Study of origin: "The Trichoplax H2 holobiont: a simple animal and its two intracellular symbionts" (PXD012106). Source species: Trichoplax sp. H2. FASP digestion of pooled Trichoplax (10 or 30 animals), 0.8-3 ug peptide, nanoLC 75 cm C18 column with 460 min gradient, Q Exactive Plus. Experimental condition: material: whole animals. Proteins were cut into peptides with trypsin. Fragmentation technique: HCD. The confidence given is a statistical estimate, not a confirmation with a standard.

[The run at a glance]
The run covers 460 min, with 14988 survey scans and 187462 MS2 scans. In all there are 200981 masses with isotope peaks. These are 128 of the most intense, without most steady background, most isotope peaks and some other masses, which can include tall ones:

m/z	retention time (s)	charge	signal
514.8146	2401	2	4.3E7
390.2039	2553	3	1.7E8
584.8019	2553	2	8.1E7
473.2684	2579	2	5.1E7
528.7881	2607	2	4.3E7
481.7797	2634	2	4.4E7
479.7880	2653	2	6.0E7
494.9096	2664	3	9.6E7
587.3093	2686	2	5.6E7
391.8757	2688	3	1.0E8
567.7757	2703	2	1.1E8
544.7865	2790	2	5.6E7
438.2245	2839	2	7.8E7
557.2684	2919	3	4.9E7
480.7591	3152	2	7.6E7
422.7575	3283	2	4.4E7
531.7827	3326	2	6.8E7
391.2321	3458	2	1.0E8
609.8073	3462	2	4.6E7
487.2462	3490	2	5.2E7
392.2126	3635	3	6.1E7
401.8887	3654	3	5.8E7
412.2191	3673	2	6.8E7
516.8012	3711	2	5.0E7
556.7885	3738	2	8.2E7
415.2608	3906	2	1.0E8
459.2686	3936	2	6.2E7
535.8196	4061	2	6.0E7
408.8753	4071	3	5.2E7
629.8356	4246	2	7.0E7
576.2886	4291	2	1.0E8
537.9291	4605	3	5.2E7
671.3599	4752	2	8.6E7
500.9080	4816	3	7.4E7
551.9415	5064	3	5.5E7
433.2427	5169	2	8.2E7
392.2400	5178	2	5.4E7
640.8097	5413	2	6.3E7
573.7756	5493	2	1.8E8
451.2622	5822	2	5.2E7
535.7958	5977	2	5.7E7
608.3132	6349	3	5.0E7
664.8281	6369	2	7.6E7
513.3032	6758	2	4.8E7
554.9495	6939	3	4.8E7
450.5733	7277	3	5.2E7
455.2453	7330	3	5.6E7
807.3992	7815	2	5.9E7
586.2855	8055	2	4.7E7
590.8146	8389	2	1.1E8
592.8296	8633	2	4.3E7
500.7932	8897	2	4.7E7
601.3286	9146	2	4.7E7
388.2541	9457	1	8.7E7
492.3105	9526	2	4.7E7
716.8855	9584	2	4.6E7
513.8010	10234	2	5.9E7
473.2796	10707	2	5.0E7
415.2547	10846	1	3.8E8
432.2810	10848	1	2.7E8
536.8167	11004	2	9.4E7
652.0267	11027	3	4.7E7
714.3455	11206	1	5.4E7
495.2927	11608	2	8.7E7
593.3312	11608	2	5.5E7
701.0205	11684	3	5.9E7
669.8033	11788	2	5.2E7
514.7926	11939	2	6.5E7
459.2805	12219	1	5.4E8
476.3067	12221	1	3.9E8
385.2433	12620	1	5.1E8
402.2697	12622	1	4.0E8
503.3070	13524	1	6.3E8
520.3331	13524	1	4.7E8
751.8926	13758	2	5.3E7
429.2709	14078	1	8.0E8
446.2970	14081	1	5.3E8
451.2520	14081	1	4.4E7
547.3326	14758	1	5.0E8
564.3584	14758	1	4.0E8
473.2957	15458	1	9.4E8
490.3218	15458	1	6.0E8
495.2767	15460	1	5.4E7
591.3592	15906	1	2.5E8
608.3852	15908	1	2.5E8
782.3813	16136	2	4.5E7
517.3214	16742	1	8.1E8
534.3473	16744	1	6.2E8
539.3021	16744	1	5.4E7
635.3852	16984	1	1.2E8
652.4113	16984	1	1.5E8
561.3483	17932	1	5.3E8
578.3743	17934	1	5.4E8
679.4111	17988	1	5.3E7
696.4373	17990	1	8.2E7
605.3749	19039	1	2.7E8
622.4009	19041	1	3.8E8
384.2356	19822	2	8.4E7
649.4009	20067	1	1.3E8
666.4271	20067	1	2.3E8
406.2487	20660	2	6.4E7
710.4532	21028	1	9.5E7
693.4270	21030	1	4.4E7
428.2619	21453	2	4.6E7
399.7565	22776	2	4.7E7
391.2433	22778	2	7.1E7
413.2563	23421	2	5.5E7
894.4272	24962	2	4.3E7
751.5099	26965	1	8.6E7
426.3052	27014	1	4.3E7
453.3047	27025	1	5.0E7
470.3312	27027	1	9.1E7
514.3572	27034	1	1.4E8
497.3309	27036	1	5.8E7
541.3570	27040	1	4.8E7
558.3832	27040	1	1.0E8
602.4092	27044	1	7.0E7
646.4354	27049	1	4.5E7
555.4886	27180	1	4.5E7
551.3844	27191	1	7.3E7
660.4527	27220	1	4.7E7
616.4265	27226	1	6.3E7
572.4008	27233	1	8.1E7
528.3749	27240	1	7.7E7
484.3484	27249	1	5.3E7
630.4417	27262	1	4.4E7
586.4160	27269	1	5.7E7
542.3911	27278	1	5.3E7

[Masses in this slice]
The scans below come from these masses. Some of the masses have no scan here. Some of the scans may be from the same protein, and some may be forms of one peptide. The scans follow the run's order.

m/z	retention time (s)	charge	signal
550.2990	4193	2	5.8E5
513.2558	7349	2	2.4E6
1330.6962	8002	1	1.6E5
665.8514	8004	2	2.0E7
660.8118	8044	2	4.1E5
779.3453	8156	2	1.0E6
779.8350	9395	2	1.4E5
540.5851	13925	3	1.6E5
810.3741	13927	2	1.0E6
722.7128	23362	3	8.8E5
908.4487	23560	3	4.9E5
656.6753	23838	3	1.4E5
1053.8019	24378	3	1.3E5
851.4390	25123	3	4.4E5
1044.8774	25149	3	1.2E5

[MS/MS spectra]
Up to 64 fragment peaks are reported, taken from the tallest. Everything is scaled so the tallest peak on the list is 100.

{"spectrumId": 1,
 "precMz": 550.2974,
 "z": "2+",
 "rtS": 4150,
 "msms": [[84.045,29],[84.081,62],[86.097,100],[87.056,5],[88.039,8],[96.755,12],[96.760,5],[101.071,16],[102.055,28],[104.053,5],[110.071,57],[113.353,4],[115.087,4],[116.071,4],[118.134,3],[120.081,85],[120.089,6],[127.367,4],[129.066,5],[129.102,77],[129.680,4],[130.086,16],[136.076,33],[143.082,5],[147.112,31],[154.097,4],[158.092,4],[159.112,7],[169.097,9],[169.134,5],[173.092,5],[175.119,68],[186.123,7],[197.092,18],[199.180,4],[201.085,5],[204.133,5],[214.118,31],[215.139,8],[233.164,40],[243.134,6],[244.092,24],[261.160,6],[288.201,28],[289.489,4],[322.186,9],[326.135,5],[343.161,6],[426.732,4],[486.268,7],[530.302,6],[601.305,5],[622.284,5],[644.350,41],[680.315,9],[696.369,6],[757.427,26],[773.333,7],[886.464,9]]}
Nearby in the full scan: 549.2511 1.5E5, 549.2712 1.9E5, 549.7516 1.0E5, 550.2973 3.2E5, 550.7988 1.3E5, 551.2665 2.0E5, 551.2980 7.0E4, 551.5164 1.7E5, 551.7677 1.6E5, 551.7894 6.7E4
Marked peaks: 175.119 is y1+; 288.201 is y2+; 530.302 is y4+; 644.350 is y5+; 757.427 is y6+; 886.464 is y7+; 214.118 is b2+; 343.161 is b3+; 158.092 is y1-NH3+; 197.092 is b2-NH3+; 326.135 is b3-NH3+; 186.123 is a2+; 84.045 is Imm-E-H2O; 86.097 is Imm-L/I; 87.056 is Imm-N; 101.071 is Imm-Q; 102.055 is Imm-E
Call: VNELNNQLR (0.99)

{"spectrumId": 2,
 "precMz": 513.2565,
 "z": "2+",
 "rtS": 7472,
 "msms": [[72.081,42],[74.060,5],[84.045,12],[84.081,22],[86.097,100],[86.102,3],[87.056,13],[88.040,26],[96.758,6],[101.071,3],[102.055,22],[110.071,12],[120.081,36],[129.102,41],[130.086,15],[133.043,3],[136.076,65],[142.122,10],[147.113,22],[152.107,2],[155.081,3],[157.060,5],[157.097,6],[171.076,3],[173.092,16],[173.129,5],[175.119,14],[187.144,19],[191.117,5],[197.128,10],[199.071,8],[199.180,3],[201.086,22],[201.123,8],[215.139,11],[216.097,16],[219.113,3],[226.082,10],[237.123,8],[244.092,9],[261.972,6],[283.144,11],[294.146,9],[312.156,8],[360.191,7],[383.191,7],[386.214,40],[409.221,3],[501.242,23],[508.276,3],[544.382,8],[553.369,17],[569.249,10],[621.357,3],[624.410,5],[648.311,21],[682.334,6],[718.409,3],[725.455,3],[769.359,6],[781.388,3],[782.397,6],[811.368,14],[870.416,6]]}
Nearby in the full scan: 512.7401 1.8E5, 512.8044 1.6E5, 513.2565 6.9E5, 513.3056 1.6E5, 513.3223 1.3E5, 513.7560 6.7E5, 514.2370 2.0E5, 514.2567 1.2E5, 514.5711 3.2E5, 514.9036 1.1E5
Marked peaks: no assignments
Call: no peptide assigned

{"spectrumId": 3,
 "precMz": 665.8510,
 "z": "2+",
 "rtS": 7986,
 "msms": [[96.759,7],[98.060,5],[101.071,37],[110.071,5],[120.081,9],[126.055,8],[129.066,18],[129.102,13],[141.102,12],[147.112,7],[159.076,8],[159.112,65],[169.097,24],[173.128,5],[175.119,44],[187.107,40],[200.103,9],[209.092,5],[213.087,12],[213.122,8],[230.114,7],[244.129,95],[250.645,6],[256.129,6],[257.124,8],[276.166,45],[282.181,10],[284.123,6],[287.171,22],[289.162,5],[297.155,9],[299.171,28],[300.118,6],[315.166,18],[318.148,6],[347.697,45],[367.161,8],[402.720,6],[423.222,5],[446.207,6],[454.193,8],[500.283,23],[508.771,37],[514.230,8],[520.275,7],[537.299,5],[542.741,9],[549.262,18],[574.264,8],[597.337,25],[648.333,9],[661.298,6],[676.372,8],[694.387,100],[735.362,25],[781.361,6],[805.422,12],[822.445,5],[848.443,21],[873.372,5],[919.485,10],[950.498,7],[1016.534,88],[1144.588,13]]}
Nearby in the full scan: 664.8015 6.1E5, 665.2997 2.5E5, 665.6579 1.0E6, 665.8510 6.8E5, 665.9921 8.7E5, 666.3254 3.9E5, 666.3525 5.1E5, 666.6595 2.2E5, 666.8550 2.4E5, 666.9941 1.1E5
Marked peaks: 175.119 is y1+; 276.166 is y2+; 549.262 is y5+; 648.333 is y6+; 735.362 is y7+; 848.443 is y8+; 919.485 is y9+; 1016.534 is y10+; 508.771 is y10++; 1144.588 is y12+; 187.107 is b2+; 244.129 is b3+; 315.166 is b4+; 169.097 is b2-H2O+; 297.155 is b4-H2O+; 159.112 is a2+; 287.171 is a4+; 101.071 is int(GA-CO); 129.066 is int(GA); 159.076 is int(AS); 282.181 is int(PAL)
Call: SVGAPALSVASDTR (0.99)

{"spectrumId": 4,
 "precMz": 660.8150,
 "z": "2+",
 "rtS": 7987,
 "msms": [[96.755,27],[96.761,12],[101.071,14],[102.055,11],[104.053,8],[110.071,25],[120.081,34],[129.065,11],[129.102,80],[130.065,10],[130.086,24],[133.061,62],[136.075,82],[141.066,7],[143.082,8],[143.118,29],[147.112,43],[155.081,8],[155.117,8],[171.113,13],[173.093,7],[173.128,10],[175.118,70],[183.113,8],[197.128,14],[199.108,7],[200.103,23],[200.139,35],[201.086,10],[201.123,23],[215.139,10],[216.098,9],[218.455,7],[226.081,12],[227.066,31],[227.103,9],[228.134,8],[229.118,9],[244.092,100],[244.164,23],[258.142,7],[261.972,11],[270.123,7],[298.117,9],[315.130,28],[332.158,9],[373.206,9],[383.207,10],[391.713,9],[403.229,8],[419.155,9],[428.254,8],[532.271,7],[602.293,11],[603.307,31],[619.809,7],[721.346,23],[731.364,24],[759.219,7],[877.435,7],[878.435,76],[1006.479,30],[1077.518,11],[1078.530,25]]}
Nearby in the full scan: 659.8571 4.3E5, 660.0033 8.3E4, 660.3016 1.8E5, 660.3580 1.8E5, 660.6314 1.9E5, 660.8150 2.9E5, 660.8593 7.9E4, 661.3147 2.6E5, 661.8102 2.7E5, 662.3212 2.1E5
Marked peaks: 175.118 is y1+; 403.229 is y3+; 532.271 is y4+; 603.307 is y5+; 731.364 is y6+; 878.435 is y7+; 244.092 is b2+; 315.130 is b3+; 226.081 is b2-H2O+; 227.066 is b2-NH3+; 216.098 is a2+; 101.071 is Imm-Q; 102.055 is Imm-E; 120.081 is Imm-F
Call: DQAQFQAELDR (0.99)

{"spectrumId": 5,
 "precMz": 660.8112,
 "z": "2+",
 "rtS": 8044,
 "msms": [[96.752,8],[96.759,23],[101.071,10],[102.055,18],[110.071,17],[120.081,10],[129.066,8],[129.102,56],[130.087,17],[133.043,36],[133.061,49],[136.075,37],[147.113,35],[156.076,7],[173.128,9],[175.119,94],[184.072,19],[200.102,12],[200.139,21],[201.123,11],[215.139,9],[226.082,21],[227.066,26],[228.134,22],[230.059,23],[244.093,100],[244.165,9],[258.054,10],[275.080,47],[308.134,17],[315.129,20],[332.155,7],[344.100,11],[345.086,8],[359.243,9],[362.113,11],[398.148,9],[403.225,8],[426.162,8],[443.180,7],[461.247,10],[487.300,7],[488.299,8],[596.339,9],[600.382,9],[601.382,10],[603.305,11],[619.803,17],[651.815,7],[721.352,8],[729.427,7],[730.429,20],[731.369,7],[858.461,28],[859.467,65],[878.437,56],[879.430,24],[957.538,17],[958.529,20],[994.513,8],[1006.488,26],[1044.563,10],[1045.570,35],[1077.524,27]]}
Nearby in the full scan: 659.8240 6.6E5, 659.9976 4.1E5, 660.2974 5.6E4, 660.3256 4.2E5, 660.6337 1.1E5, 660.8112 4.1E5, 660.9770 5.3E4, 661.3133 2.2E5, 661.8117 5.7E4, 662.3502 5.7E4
The same precursor as scan 4. Recurring here: scan 4's b2+, b3+, y1+, y3+, y5+, y6+ and y7+.
Marked peaks: 175.119 is y1+; 403.225 is y3+; 603.305 is y5+; 731.369 is y6+; 878.437 is y7+; 1006.488 is y8+; 1077.524 is y9+; 244.093 is b2+; 315.129 is b3+; 443.180 is b4+; 226.082 is b2-H2O+; 227.066 is b2-NH3+; 426.162 is b4-NH3+; 651.815 is prec-H2O++; 101.071 is Imm-Q; 102.055 is Imm-E; 120.081 is Imm-F
Call: DQAQFQAELDR (0.99)
Probably mixed in: C[Carbamidomethyl]NSVEEIQALR, 2+, precursor 659.82. Ions: 275.080 is b2+; 362.113 is b3+; 600.382 is y5+; 858.461 is y7+; 957.538 is y8+; 1044.563 is y9+

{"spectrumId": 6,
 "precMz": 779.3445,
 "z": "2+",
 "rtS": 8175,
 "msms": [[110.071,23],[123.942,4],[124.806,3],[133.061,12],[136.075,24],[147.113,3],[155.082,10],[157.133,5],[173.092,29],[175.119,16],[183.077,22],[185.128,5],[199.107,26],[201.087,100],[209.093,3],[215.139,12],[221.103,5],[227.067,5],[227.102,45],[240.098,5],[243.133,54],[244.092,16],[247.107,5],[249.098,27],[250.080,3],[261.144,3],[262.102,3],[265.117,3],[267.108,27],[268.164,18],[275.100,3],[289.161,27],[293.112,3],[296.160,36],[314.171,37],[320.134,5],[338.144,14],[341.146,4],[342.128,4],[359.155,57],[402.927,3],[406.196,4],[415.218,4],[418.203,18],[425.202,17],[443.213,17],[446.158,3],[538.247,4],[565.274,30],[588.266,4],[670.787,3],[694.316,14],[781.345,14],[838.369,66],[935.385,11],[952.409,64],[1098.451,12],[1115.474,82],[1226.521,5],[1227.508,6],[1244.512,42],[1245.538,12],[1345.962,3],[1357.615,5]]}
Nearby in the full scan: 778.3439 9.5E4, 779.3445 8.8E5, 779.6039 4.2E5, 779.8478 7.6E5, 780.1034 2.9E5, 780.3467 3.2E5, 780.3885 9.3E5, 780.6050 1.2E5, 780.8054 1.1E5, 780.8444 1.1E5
Marked peaks: 175.119 is y1+; 289.161 is y2+; 418.203 is y3+; 565.274 is y4+; 694.316 is y5+; 781.345 is y6+; 838.369 is y7+; 952.409 is y8+; 1115.474 is y9+; 1244.512 is y10+; 201.087 is b2+; 314.171 is b3+; 443.213 is b4+; 935.385 is y8-NH3+; 1098.451 is y9-NH3+; 670.787 is y11-NH3++; 183.077 is b2-H2O+; 296.160 is b3-H2O+; 425.202 is b4-H2O+; 588.266 is b5-H2O+; 173.092 is a2+; 415.218 is a4+; 157.133 is int(AL-CO); 185.128 is int(AL); 215.139 is int(LE-CO); 243.133 is int(LE); 244.092 is int(EN); 265.117 is int(EY-CO); 275.100 is int(EY-H2O); 293.112 is int(EY); 406.196 is int(LEY); 136.075 is Imm-Y
Call: EALEYNGSEFENR (0.99)

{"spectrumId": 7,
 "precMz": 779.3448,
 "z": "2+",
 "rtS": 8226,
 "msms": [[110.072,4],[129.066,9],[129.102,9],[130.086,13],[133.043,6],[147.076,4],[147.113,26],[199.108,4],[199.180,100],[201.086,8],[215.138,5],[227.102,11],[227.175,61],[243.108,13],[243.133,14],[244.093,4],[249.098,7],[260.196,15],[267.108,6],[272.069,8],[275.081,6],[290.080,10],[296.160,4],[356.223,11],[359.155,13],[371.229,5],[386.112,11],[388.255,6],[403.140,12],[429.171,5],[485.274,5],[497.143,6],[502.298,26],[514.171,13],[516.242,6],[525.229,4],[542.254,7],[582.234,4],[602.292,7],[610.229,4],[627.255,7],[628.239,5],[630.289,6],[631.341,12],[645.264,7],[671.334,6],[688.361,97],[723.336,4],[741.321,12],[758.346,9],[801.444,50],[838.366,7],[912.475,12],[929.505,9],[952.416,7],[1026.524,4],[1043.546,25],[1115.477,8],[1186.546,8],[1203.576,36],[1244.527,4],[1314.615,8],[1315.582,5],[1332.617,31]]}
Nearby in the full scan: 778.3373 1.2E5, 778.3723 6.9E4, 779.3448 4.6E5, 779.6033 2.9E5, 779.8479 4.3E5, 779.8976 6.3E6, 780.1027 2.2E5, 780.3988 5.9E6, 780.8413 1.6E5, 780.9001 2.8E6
Same precursor as scan 6. The peaks in common include scan 6's b2+, y7+, y8+, y9+ and y10+.
Marked peaks: 838.366 is y7+; 952.416 is y8+; 1115.477 is y9+; 1244.527 is y10+; 201.086 is b2+; 296.160 is b3-H2O+
Call: EALEYNGSEFENR (0.90)
Probably mixed in: LLEC[Carbamidomethyl]NQLGENQIK, 2+, precursor 779.90. Ions: 147.113 is y1+; 227.175 is b2+; 260.196 is y2+; 388.255 is y3+; 502.298 is y4+; 630.289 is b5+; 631.341 is y5+; 688.361 is y6+; 758.346 is b6+; 801.444 is y7+; 929.505 is y8+; 1043.546 is y9+; 1203.576 is y10+; 1332.617 is y11+

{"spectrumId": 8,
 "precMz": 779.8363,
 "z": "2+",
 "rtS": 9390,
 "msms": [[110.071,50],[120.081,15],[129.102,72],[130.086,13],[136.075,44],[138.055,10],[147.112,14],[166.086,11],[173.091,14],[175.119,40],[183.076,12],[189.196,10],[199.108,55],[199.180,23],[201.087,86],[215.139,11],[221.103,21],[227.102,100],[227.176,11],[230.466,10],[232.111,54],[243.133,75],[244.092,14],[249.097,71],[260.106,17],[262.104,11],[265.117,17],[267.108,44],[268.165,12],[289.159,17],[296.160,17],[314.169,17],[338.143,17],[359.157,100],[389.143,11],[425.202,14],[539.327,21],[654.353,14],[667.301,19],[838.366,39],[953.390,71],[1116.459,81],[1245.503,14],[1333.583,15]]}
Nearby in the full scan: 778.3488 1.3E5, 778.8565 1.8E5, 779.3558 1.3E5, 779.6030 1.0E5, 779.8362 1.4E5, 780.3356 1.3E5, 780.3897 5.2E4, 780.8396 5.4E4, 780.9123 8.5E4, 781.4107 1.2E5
Compared with scan 7, the neutral mass is about 0.98 Da heavier. Shared peaks include scan 7's b2+ and y7+. Moved by the same mass: that scan's y8+ to 953.390, y9+ to 1116.459, y10+ to 1245.503.
Marked peaks: 175.119 is y1+; 289.159 is y2+; 838.366 is y7+; 953.390 is y8+; 1116.459 is y9+; 1245.503 is y10+; 201.087 is b2+; 314.169 is b3+; 183.076 is b2-H2O+; 296.160 is b3-H2O+; 425.202 is b4-H2O+; 173.091 is a2+; 120.081 is Imm-F; 136.075 is Imm-Y
Call: EALEYN[Deamidated]GSEFENR (0.99)

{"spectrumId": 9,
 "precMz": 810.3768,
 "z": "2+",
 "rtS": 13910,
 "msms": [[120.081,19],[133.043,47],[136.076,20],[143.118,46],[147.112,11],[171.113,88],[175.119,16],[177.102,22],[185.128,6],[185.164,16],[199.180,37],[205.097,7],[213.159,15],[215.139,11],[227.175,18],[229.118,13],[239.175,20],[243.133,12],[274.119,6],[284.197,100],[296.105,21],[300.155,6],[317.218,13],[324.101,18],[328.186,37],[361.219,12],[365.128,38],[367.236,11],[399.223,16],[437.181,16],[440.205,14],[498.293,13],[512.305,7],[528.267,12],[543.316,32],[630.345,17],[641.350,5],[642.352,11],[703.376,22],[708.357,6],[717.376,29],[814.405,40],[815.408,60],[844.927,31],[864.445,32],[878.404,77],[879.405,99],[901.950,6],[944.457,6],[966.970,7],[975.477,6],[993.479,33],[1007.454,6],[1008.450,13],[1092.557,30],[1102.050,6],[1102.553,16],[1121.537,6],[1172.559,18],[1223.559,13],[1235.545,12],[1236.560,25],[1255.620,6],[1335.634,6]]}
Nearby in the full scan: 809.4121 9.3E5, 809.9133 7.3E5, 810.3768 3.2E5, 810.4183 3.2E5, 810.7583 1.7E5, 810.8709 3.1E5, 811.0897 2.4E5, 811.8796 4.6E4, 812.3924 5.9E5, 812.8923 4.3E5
Marked peaks: 147.112 is y1+; 317.218 is y3+; 543.316 is y5+; 630.345 is y6+; 717.376 is y7+; 864.445 is y8+; 993.479 is y9+; 1092.557 is y10+; 1255.620 is y11+; 205.097 is b2+; 365.128 is b3+; 975.477 is y9-H2O+; 177.102 is a2+; 300.155 is int(EGL); 120.081 is Imm-F; 133.043 is Imm-C(cam); 136.076 is Imm-Y
Call: GFC[Carbamidomethyl]YVEFSSPEGLK (0.99)
Probably mixed in: AVLVDLEPGTM[Oxidation]DSVR, 2+, precursor 809.41. Ions: 171.113 is b2+; 175.119 is y1+; 284.197 is b3+; 361.219 is y3+; 498.293 is b5+; 878.404 is y8+

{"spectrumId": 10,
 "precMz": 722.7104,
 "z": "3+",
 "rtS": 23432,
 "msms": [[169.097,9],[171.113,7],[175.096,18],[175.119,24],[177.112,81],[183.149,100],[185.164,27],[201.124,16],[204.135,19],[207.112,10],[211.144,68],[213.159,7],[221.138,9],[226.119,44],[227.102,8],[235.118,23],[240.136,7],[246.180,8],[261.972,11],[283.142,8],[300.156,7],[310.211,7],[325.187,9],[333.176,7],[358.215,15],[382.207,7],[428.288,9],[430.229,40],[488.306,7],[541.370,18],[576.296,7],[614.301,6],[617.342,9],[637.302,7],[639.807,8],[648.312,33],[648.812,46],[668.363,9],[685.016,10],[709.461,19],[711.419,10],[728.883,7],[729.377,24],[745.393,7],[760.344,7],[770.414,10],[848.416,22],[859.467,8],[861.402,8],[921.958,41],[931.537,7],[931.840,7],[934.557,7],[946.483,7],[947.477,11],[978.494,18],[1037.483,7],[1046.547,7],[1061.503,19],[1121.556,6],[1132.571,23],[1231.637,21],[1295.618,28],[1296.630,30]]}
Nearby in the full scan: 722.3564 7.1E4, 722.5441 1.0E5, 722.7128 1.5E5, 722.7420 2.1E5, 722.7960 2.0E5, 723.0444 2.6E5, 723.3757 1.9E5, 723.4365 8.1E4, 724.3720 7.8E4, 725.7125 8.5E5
Marked peaks: no assignments
Call: no confident match

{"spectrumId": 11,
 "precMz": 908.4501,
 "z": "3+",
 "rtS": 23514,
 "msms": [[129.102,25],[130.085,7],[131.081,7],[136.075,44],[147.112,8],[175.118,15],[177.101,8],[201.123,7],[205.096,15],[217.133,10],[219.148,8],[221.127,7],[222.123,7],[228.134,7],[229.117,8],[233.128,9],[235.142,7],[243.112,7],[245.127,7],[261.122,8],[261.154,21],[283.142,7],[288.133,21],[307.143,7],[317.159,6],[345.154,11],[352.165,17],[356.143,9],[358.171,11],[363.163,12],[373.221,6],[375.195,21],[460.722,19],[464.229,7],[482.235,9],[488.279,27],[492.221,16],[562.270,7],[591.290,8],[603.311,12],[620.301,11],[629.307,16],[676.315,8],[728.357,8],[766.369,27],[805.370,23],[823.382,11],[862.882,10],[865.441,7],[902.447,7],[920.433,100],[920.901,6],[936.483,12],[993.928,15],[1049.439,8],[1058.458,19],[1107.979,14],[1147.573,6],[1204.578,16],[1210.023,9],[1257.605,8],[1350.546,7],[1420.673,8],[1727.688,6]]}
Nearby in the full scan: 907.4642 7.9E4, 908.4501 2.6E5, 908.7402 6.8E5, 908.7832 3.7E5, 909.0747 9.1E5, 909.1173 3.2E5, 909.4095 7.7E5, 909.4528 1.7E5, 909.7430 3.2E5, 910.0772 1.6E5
Marked peaks: 175.118 is y1+; 562.270 is y4+; 676.315 is y5+; 823.382 is y6+; 920.433 is y7+; 460.722 is y7++; 1204.578 is y10+; 373.221 is b3+; 728.357 is b6+; 1257.605 is b11+; 629.307 is b11++; 1420.673 is b12+; 902.447 is b16++; 620.301 is b11-H2O++; 356.143 is int(PEE); 358.171 is int(PPY); 136.075 is Imm-Y
Call: KPFPEEPPYTAYVGNLPFNC[Carbamidomethyl]VQR (0.99)
Probably mixed in: GTFGFVEFDDSRDAEDAVYDLNNK, 3+, precursor 908.74. Ions: 147.112 is y1+; 261.154 is y2+; 363.163 is b4+; 375.195 is y3+; 488.279 is y4+; 766.369 is y6+; 865.441 is y7+

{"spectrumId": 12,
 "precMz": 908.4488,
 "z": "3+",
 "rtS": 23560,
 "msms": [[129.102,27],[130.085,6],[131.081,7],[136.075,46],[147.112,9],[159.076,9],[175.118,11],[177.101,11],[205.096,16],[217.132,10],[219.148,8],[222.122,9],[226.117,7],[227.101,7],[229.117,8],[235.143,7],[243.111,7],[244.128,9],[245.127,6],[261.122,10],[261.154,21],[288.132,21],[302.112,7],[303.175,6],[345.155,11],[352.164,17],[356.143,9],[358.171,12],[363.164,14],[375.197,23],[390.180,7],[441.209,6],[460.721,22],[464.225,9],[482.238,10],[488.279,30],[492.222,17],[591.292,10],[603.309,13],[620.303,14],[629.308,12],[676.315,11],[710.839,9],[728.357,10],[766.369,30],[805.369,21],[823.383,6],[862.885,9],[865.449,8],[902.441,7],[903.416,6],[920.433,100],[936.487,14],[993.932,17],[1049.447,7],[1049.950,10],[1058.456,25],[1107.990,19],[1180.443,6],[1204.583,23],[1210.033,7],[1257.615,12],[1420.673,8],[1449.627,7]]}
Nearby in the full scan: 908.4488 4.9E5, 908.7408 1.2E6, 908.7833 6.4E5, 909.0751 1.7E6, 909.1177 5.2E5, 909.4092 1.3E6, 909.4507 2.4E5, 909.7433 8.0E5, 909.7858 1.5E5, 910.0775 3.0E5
The same precursor as scan 11. The peaks in common include that scan's b12+, b16++, y1+, y5+, y6+, y7+, y7++ and y10+.
Marked peaks: 175.118 is y1+; 303.175 is y2+; 676.315 is y5+; 823.383 is y6+; 920.433 is y7+; 460.721 is y7++; 1204.583 is y10+; 728.357 is b6+; 1257.615 is b11+; 629.308 is b11++; 1420.673 is b12+; 710.839 is b12++; 902.441 is b16++; 903.416 is y7-NH3+; 620.303 is b11-H2O++; 356.143 is int(PEE); 136.075 is Imm-Y
Call: KPFPEEPPYTAYVGNLPFNC[Carbamidomethyl]VQR (0.90)
Probably mixed in: GTFGFVEFDDSRDAEDAVYDLNNK, 3+, precursor 908.74. Ions: 147.112 is y1+; 159.076 is b2+; 261.154 is y2+; 363.164 is b4+; 375.197 is y3+; 488.279 is y4+; 603.309 is y5+; 766.369 is y6+

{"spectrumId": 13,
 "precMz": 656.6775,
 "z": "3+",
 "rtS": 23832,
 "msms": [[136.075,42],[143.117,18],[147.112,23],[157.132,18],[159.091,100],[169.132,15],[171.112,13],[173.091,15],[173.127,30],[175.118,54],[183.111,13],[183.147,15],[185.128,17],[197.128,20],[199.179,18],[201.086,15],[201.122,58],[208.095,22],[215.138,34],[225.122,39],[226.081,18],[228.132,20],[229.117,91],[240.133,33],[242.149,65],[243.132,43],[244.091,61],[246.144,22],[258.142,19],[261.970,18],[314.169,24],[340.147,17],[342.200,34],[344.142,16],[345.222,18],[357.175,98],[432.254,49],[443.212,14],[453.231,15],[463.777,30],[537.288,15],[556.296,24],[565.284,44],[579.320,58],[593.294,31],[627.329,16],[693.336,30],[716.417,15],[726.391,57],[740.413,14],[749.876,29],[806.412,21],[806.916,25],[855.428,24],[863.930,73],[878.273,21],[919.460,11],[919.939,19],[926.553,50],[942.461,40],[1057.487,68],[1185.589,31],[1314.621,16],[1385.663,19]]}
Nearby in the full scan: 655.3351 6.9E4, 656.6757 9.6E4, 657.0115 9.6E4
Marked peaks: 175.118 is y1+; 345.222 is y3+; 432.254 is y4+; 579.320 is y5+; 726.391 is y6+; 855.428 is y7+; 942.461 is y8+; 1057.487 is y9+; 1185.589 is y10+; 593.294 is y10++; 1314.621 is y11+; 1385.663 is y12+; 693.336 is y12++; 749.876 is y13++; 806.412 is y14++; 863.930 is y15++; 242.149 is b2+; 357.175 is b3+; 225.122 is b2-NH3+; 340.147 is b3-NH3+; 453.231 is b4-NH3+; 143.117 is int(GL-CO); 157.132 is int(IA-CO); 171.112 is int(GL); 173.091 is int(AE-CO); 185.128 is int(IA); 201.086 is int(AE); 201.122 is int(DL-CO); 229.117 is int(DL); 240.133 is int(EK-H2O); 244.091 is int(QD); 258.142 is int(EK); 314.169 is int(IAE); 342.200 is int(DLI); 806.916 is y14++ M+1
Call: LQDLIAEKDSEFFSGLR (0.90)

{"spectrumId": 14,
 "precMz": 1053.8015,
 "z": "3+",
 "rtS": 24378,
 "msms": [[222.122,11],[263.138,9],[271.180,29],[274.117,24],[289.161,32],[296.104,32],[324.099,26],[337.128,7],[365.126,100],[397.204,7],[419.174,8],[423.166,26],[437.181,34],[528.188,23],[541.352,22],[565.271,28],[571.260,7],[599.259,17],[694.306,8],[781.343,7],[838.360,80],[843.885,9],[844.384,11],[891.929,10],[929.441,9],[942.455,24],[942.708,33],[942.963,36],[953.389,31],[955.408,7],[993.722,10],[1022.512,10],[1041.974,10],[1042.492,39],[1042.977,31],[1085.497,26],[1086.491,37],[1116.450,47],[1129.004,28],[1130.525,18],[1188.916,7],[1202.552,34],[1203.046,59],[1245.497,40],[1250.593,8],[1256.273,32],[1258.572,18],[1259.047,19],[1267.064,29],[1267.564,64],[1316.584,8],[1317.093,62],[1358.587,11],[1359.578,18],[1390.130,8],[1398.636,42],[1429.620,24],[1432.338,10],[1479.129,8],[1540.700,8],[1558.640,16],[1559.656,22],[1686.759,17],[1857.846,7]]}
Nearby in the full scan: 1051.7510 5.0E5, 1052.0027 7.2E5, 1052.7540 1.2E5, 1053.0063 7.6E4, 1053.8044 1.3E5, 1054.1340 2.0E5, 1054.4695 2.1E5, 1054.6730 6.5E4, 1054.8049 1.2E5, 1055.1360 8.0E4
Against scan 8, this peptide measures about 1600.72 Da heavier. The peaks in common include that scan's y2+, y7+, y8+, y9+ and y10+.
Marked peaks: 289.161 is y2+; 565.271 is y4+; 694.306 is y5+; 781.343 is y6+; 838.360 is y7+; 953.389 is y8+; 1116.450 is y9+; 1245.497 is y10+; 1358.587 is y11+; 1429.620 is y12+; 1558.640 is y13+; 1686.759 is y14+; 843.885 is y14++; 1041.974 is y18++; 1085.497 is y19++; 1129.004 is y20++; 1202.552 is y21++; 1267.064 is y22++; 1316.584 is y23++; 365.126 is b3+; 528.188 is b4+; 1258.572 is y22-NH3++; 337.128 is a3+; 263.138 is int(YV); 296.104 is int(C[Carbamidomethyl]Y-CO); 324.099 is int(C[Carbamidomethyl]Y); 397.204 is int(PEGL); 423.166 is int(C[Carbamidomethyl]YV); 844.384 is y14++ M+1; 1203.046 is y21++ M+1; 1267.564 is y22++ M+1
Call: GFC[Carbamidomethyl]YVEFSSPEGLKEALEYN[Deamidated]GSEFENR (0.99)

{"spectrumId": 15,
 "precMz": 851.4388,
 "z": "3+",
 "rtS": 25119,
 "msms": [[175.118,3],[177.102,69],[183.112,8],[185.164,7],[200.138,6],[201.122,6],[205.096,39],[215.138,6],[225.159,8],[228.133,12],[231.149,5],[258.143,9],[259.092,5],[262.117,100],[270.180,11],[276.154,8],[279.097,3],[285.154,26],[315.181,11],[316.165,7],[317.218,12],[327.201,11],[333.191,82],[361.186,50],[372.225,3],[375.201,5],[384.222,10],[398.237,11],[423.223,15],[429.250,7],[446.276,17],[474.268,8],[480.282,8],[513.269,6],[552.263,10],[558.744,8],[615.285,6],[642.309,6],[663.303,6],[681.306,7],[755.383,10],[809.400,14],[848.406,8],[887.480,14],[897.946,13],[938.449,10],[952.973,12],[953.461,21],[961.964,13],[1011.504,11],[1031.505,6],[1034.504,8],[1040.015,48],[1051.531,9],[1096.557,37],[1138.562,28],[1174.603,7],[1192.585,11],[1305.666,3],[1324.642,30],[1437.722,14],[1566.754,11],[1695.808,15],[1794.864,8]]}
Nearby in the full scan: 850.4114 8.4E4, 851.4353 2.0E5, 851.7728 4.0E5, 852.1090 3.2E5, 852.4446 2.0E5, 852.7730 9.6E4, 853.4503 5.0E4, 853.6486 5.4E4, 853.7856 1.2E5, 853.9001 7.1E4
Marked peaks: 276.154 is y2+; 423.223 is y3+; 552.263 is y4+; 681.306 is y5+; 809.400 is y6+; 938.449 is y7+; 1051.531 is y8+; 1138.562 is y9+; 1324.642 is y10+; 1437.722 is y11+; 1566.754 is y12+; 1695.808 is y13+; 848.406 is y13++; 1794.864 is y14+; 897.946 is y14++; 961.964 is y15++; 1011.504 is y16++; 1040.015 is y17++; 1096.557 is y18++; 1174.603 is y20++; 205.096 is b2+; 262.117 is b3+; 361.186 is b4+; 474.268 is b5+; 258.143 is y2-H2O+; 663.303 is y5-H2O+; 1034.504 is y8-NH3+; 952.973 is y15-H2O++; 953.461 is y15-NH3++; 1031.505 is y17-NH3++; 177.102 is a2+; 333.191 is a4+; 446.276 is a5+; 183.112 is int(SL-H2O); 200.138 is int(VQ-CO); 201.122 is int(SL); 228.133 is int(VQ); 259.092 is int(EE); 270.180 is int(GVL); 285.154 is int(GVQ); 327.201 is int(VQV); 384.222 is int(GVQV); 398.237 is int(LGVQ)
Call: GFGVLGVQVEELWSLEKEEFEK (0.75); alternatively another sequence or form (0.25)

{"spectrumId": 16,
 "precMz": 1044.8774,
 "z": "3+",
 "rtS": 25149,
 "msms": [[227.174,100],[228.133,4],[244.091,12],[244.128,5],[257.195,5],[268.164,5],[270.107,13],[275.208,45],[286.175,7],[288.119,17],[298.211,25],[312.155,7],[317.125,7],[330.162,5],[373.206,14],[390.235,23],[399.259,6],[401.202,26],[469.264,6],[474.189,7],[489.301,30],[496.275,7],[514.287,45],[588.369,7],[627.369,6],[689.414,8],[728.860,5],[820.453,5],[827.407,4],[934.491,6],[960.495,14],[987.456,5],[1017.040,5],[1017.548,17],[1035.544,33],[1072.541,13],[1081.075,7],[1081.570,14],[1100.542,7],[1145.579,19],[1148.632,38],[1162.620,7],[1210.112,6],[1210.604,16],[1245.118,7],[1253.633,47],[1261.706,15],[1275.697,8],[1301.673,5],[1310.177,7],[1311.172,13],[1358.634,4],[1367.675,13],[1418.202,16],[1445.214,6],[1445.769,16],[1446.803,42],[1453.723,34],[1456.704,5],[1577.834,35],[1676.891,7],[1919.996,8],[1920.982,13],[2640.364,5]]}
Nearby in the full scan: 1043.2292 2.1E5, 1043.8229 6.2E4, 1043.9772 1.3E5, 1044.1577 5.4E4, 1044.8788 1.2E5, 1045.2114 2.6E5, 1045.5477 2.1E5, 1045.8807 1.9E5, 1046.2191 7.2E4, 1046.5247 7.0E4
Marked peaks: 275.208 is y2+; 390.235 is y3+; 489.301 is y4+; 588.369 is y5+; 689.414 is y6+; 820.453 is y7+; 934.491 is y8+; 1035.544 is y9+; 1148.632 is y10+; 1261.706 is y11+; 1446.803 is y13+; 1577.834 is y14+; 1676.891 is y15+; 1919.996 is y17+; 960.495 is y17++; 1017.040 is y18++; 1081.075 is y19++; 1145.579 is y20++; 1210.112 is y21++; 1253.633 is y22++; 1310.177 is y23++; 1367.675 is y24++; 1418.202 is y25++; 1453.723 is y26++; 227.174 is b2+; 298.211 is b3+; 399.259 is b4+; 514.287 is b5+; 627.369 is b6+; 1100.542 is b10+; 1456.704 is b13+; 257.195 is y2-H2O+; 373.206 is y3-NH3+; 286.175 is y5-NH3++; 1017.548 is y9-H2O+; 1072.541 is y19-NH3++; 1245.118 is y22-NH3++; 1301.673 is y23-NH3++; 1445.214 is y26-NH3++; 496.275 is b5-H2O+; 228.133 is int(IN); 244.091 is int(NE); 244.128 is int(DK); 270.107 is int(ATD-H2O); 288.119 is int(ATD); 312.155 is int(TDL-H2O); 317.125 is int(MGQ); 330.162 is int(TDL); 401.202 is int(IATD); 1081.570 is y19++ M+1; 1210.604 is y21++ M+1
Call: IIATDLSEEQINEVMGQIITNMTVVDKK (0.99)

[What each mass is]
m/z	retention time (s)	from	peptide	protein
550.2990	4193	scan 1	VNELNNQLR	Uncharacterized protein (B3S8T6)
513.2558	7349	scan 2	not assigned	-
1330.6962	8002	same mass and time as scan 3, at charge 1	SVGAPALSVASDTR	Eukaryotic translation initiation factor 4H (B3RJK9)
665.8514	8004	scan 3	SVGAPALSVASDTR	Eukaryotic translation initiation factor 4H (B3RJK9)
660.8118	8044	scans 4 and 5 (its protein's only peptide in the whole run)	DQAQFQAELDR	PTTG1IP (B3RXB0) (rests on one peptide)
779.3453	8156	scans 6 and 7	EALEYNGSEFENR	Eukaryotic translation initiation factor 4H (B3RJK9)
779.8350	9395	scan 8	EALEYN[Deamidated]GSEFENR	Eukaryotic translation initiation factor 4H (B3RJK9)
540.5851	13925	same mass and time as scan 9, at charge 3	GFC[Carbamidomethyl]YVEFSSPEGLK	Eukaryotic translation initiation factor 4H (B3RJK9)
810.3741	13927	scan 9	GFC[Carbamidomethyl]YVEFSSPEGLK	Eukaryotic translation initiation factor 4H (B3RJK9)
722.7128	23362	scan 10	not assigned	-
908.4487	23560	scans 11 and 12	KPFPEEPPYTAYVGNLPFNC[Carbamidomethyl]VQR	Eukaryotic translation initiation factor 4H (B3RJK9)
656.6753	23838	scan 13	LQDLIAEKDSEFFSGLR	Uncharacterized protein (B3S8T6)
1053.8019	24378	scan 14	GFC[Carbamidomethyl]YVEFSSPEGLKEALEYN[Deamidated]GSEFENR	Eukaryotic translation initiation factor 4H (B3RJK9)
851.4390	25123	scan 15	GFGVLGVQVEELWSLEKEEFEK (uncertain)	-
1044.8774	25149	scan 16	IIATDLSEEQINEVMGQIITNMTVVDKK	Uncharacterized protein (B3S8T6)

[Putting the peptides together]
- Scans 1, 13 and 16: 3 peptides of Uncharacterized protein (TRIADDRAFT_60738, B3S8T6, Trichoplax adhaerens). These scans cover residues 260-287, 462-478 and 576-584 of its 637 residues.
- Scans 3, 6, 7, 8, 9, 11, 12 and 14: 5 peptides of Eukaryotic translation initiation factor 4H (TRIADDRAFT_51503, B3RJK9, Trichoplax adhaerens). These scans cover residues 25-47, 74-100 and 207-220 of its 240 residues.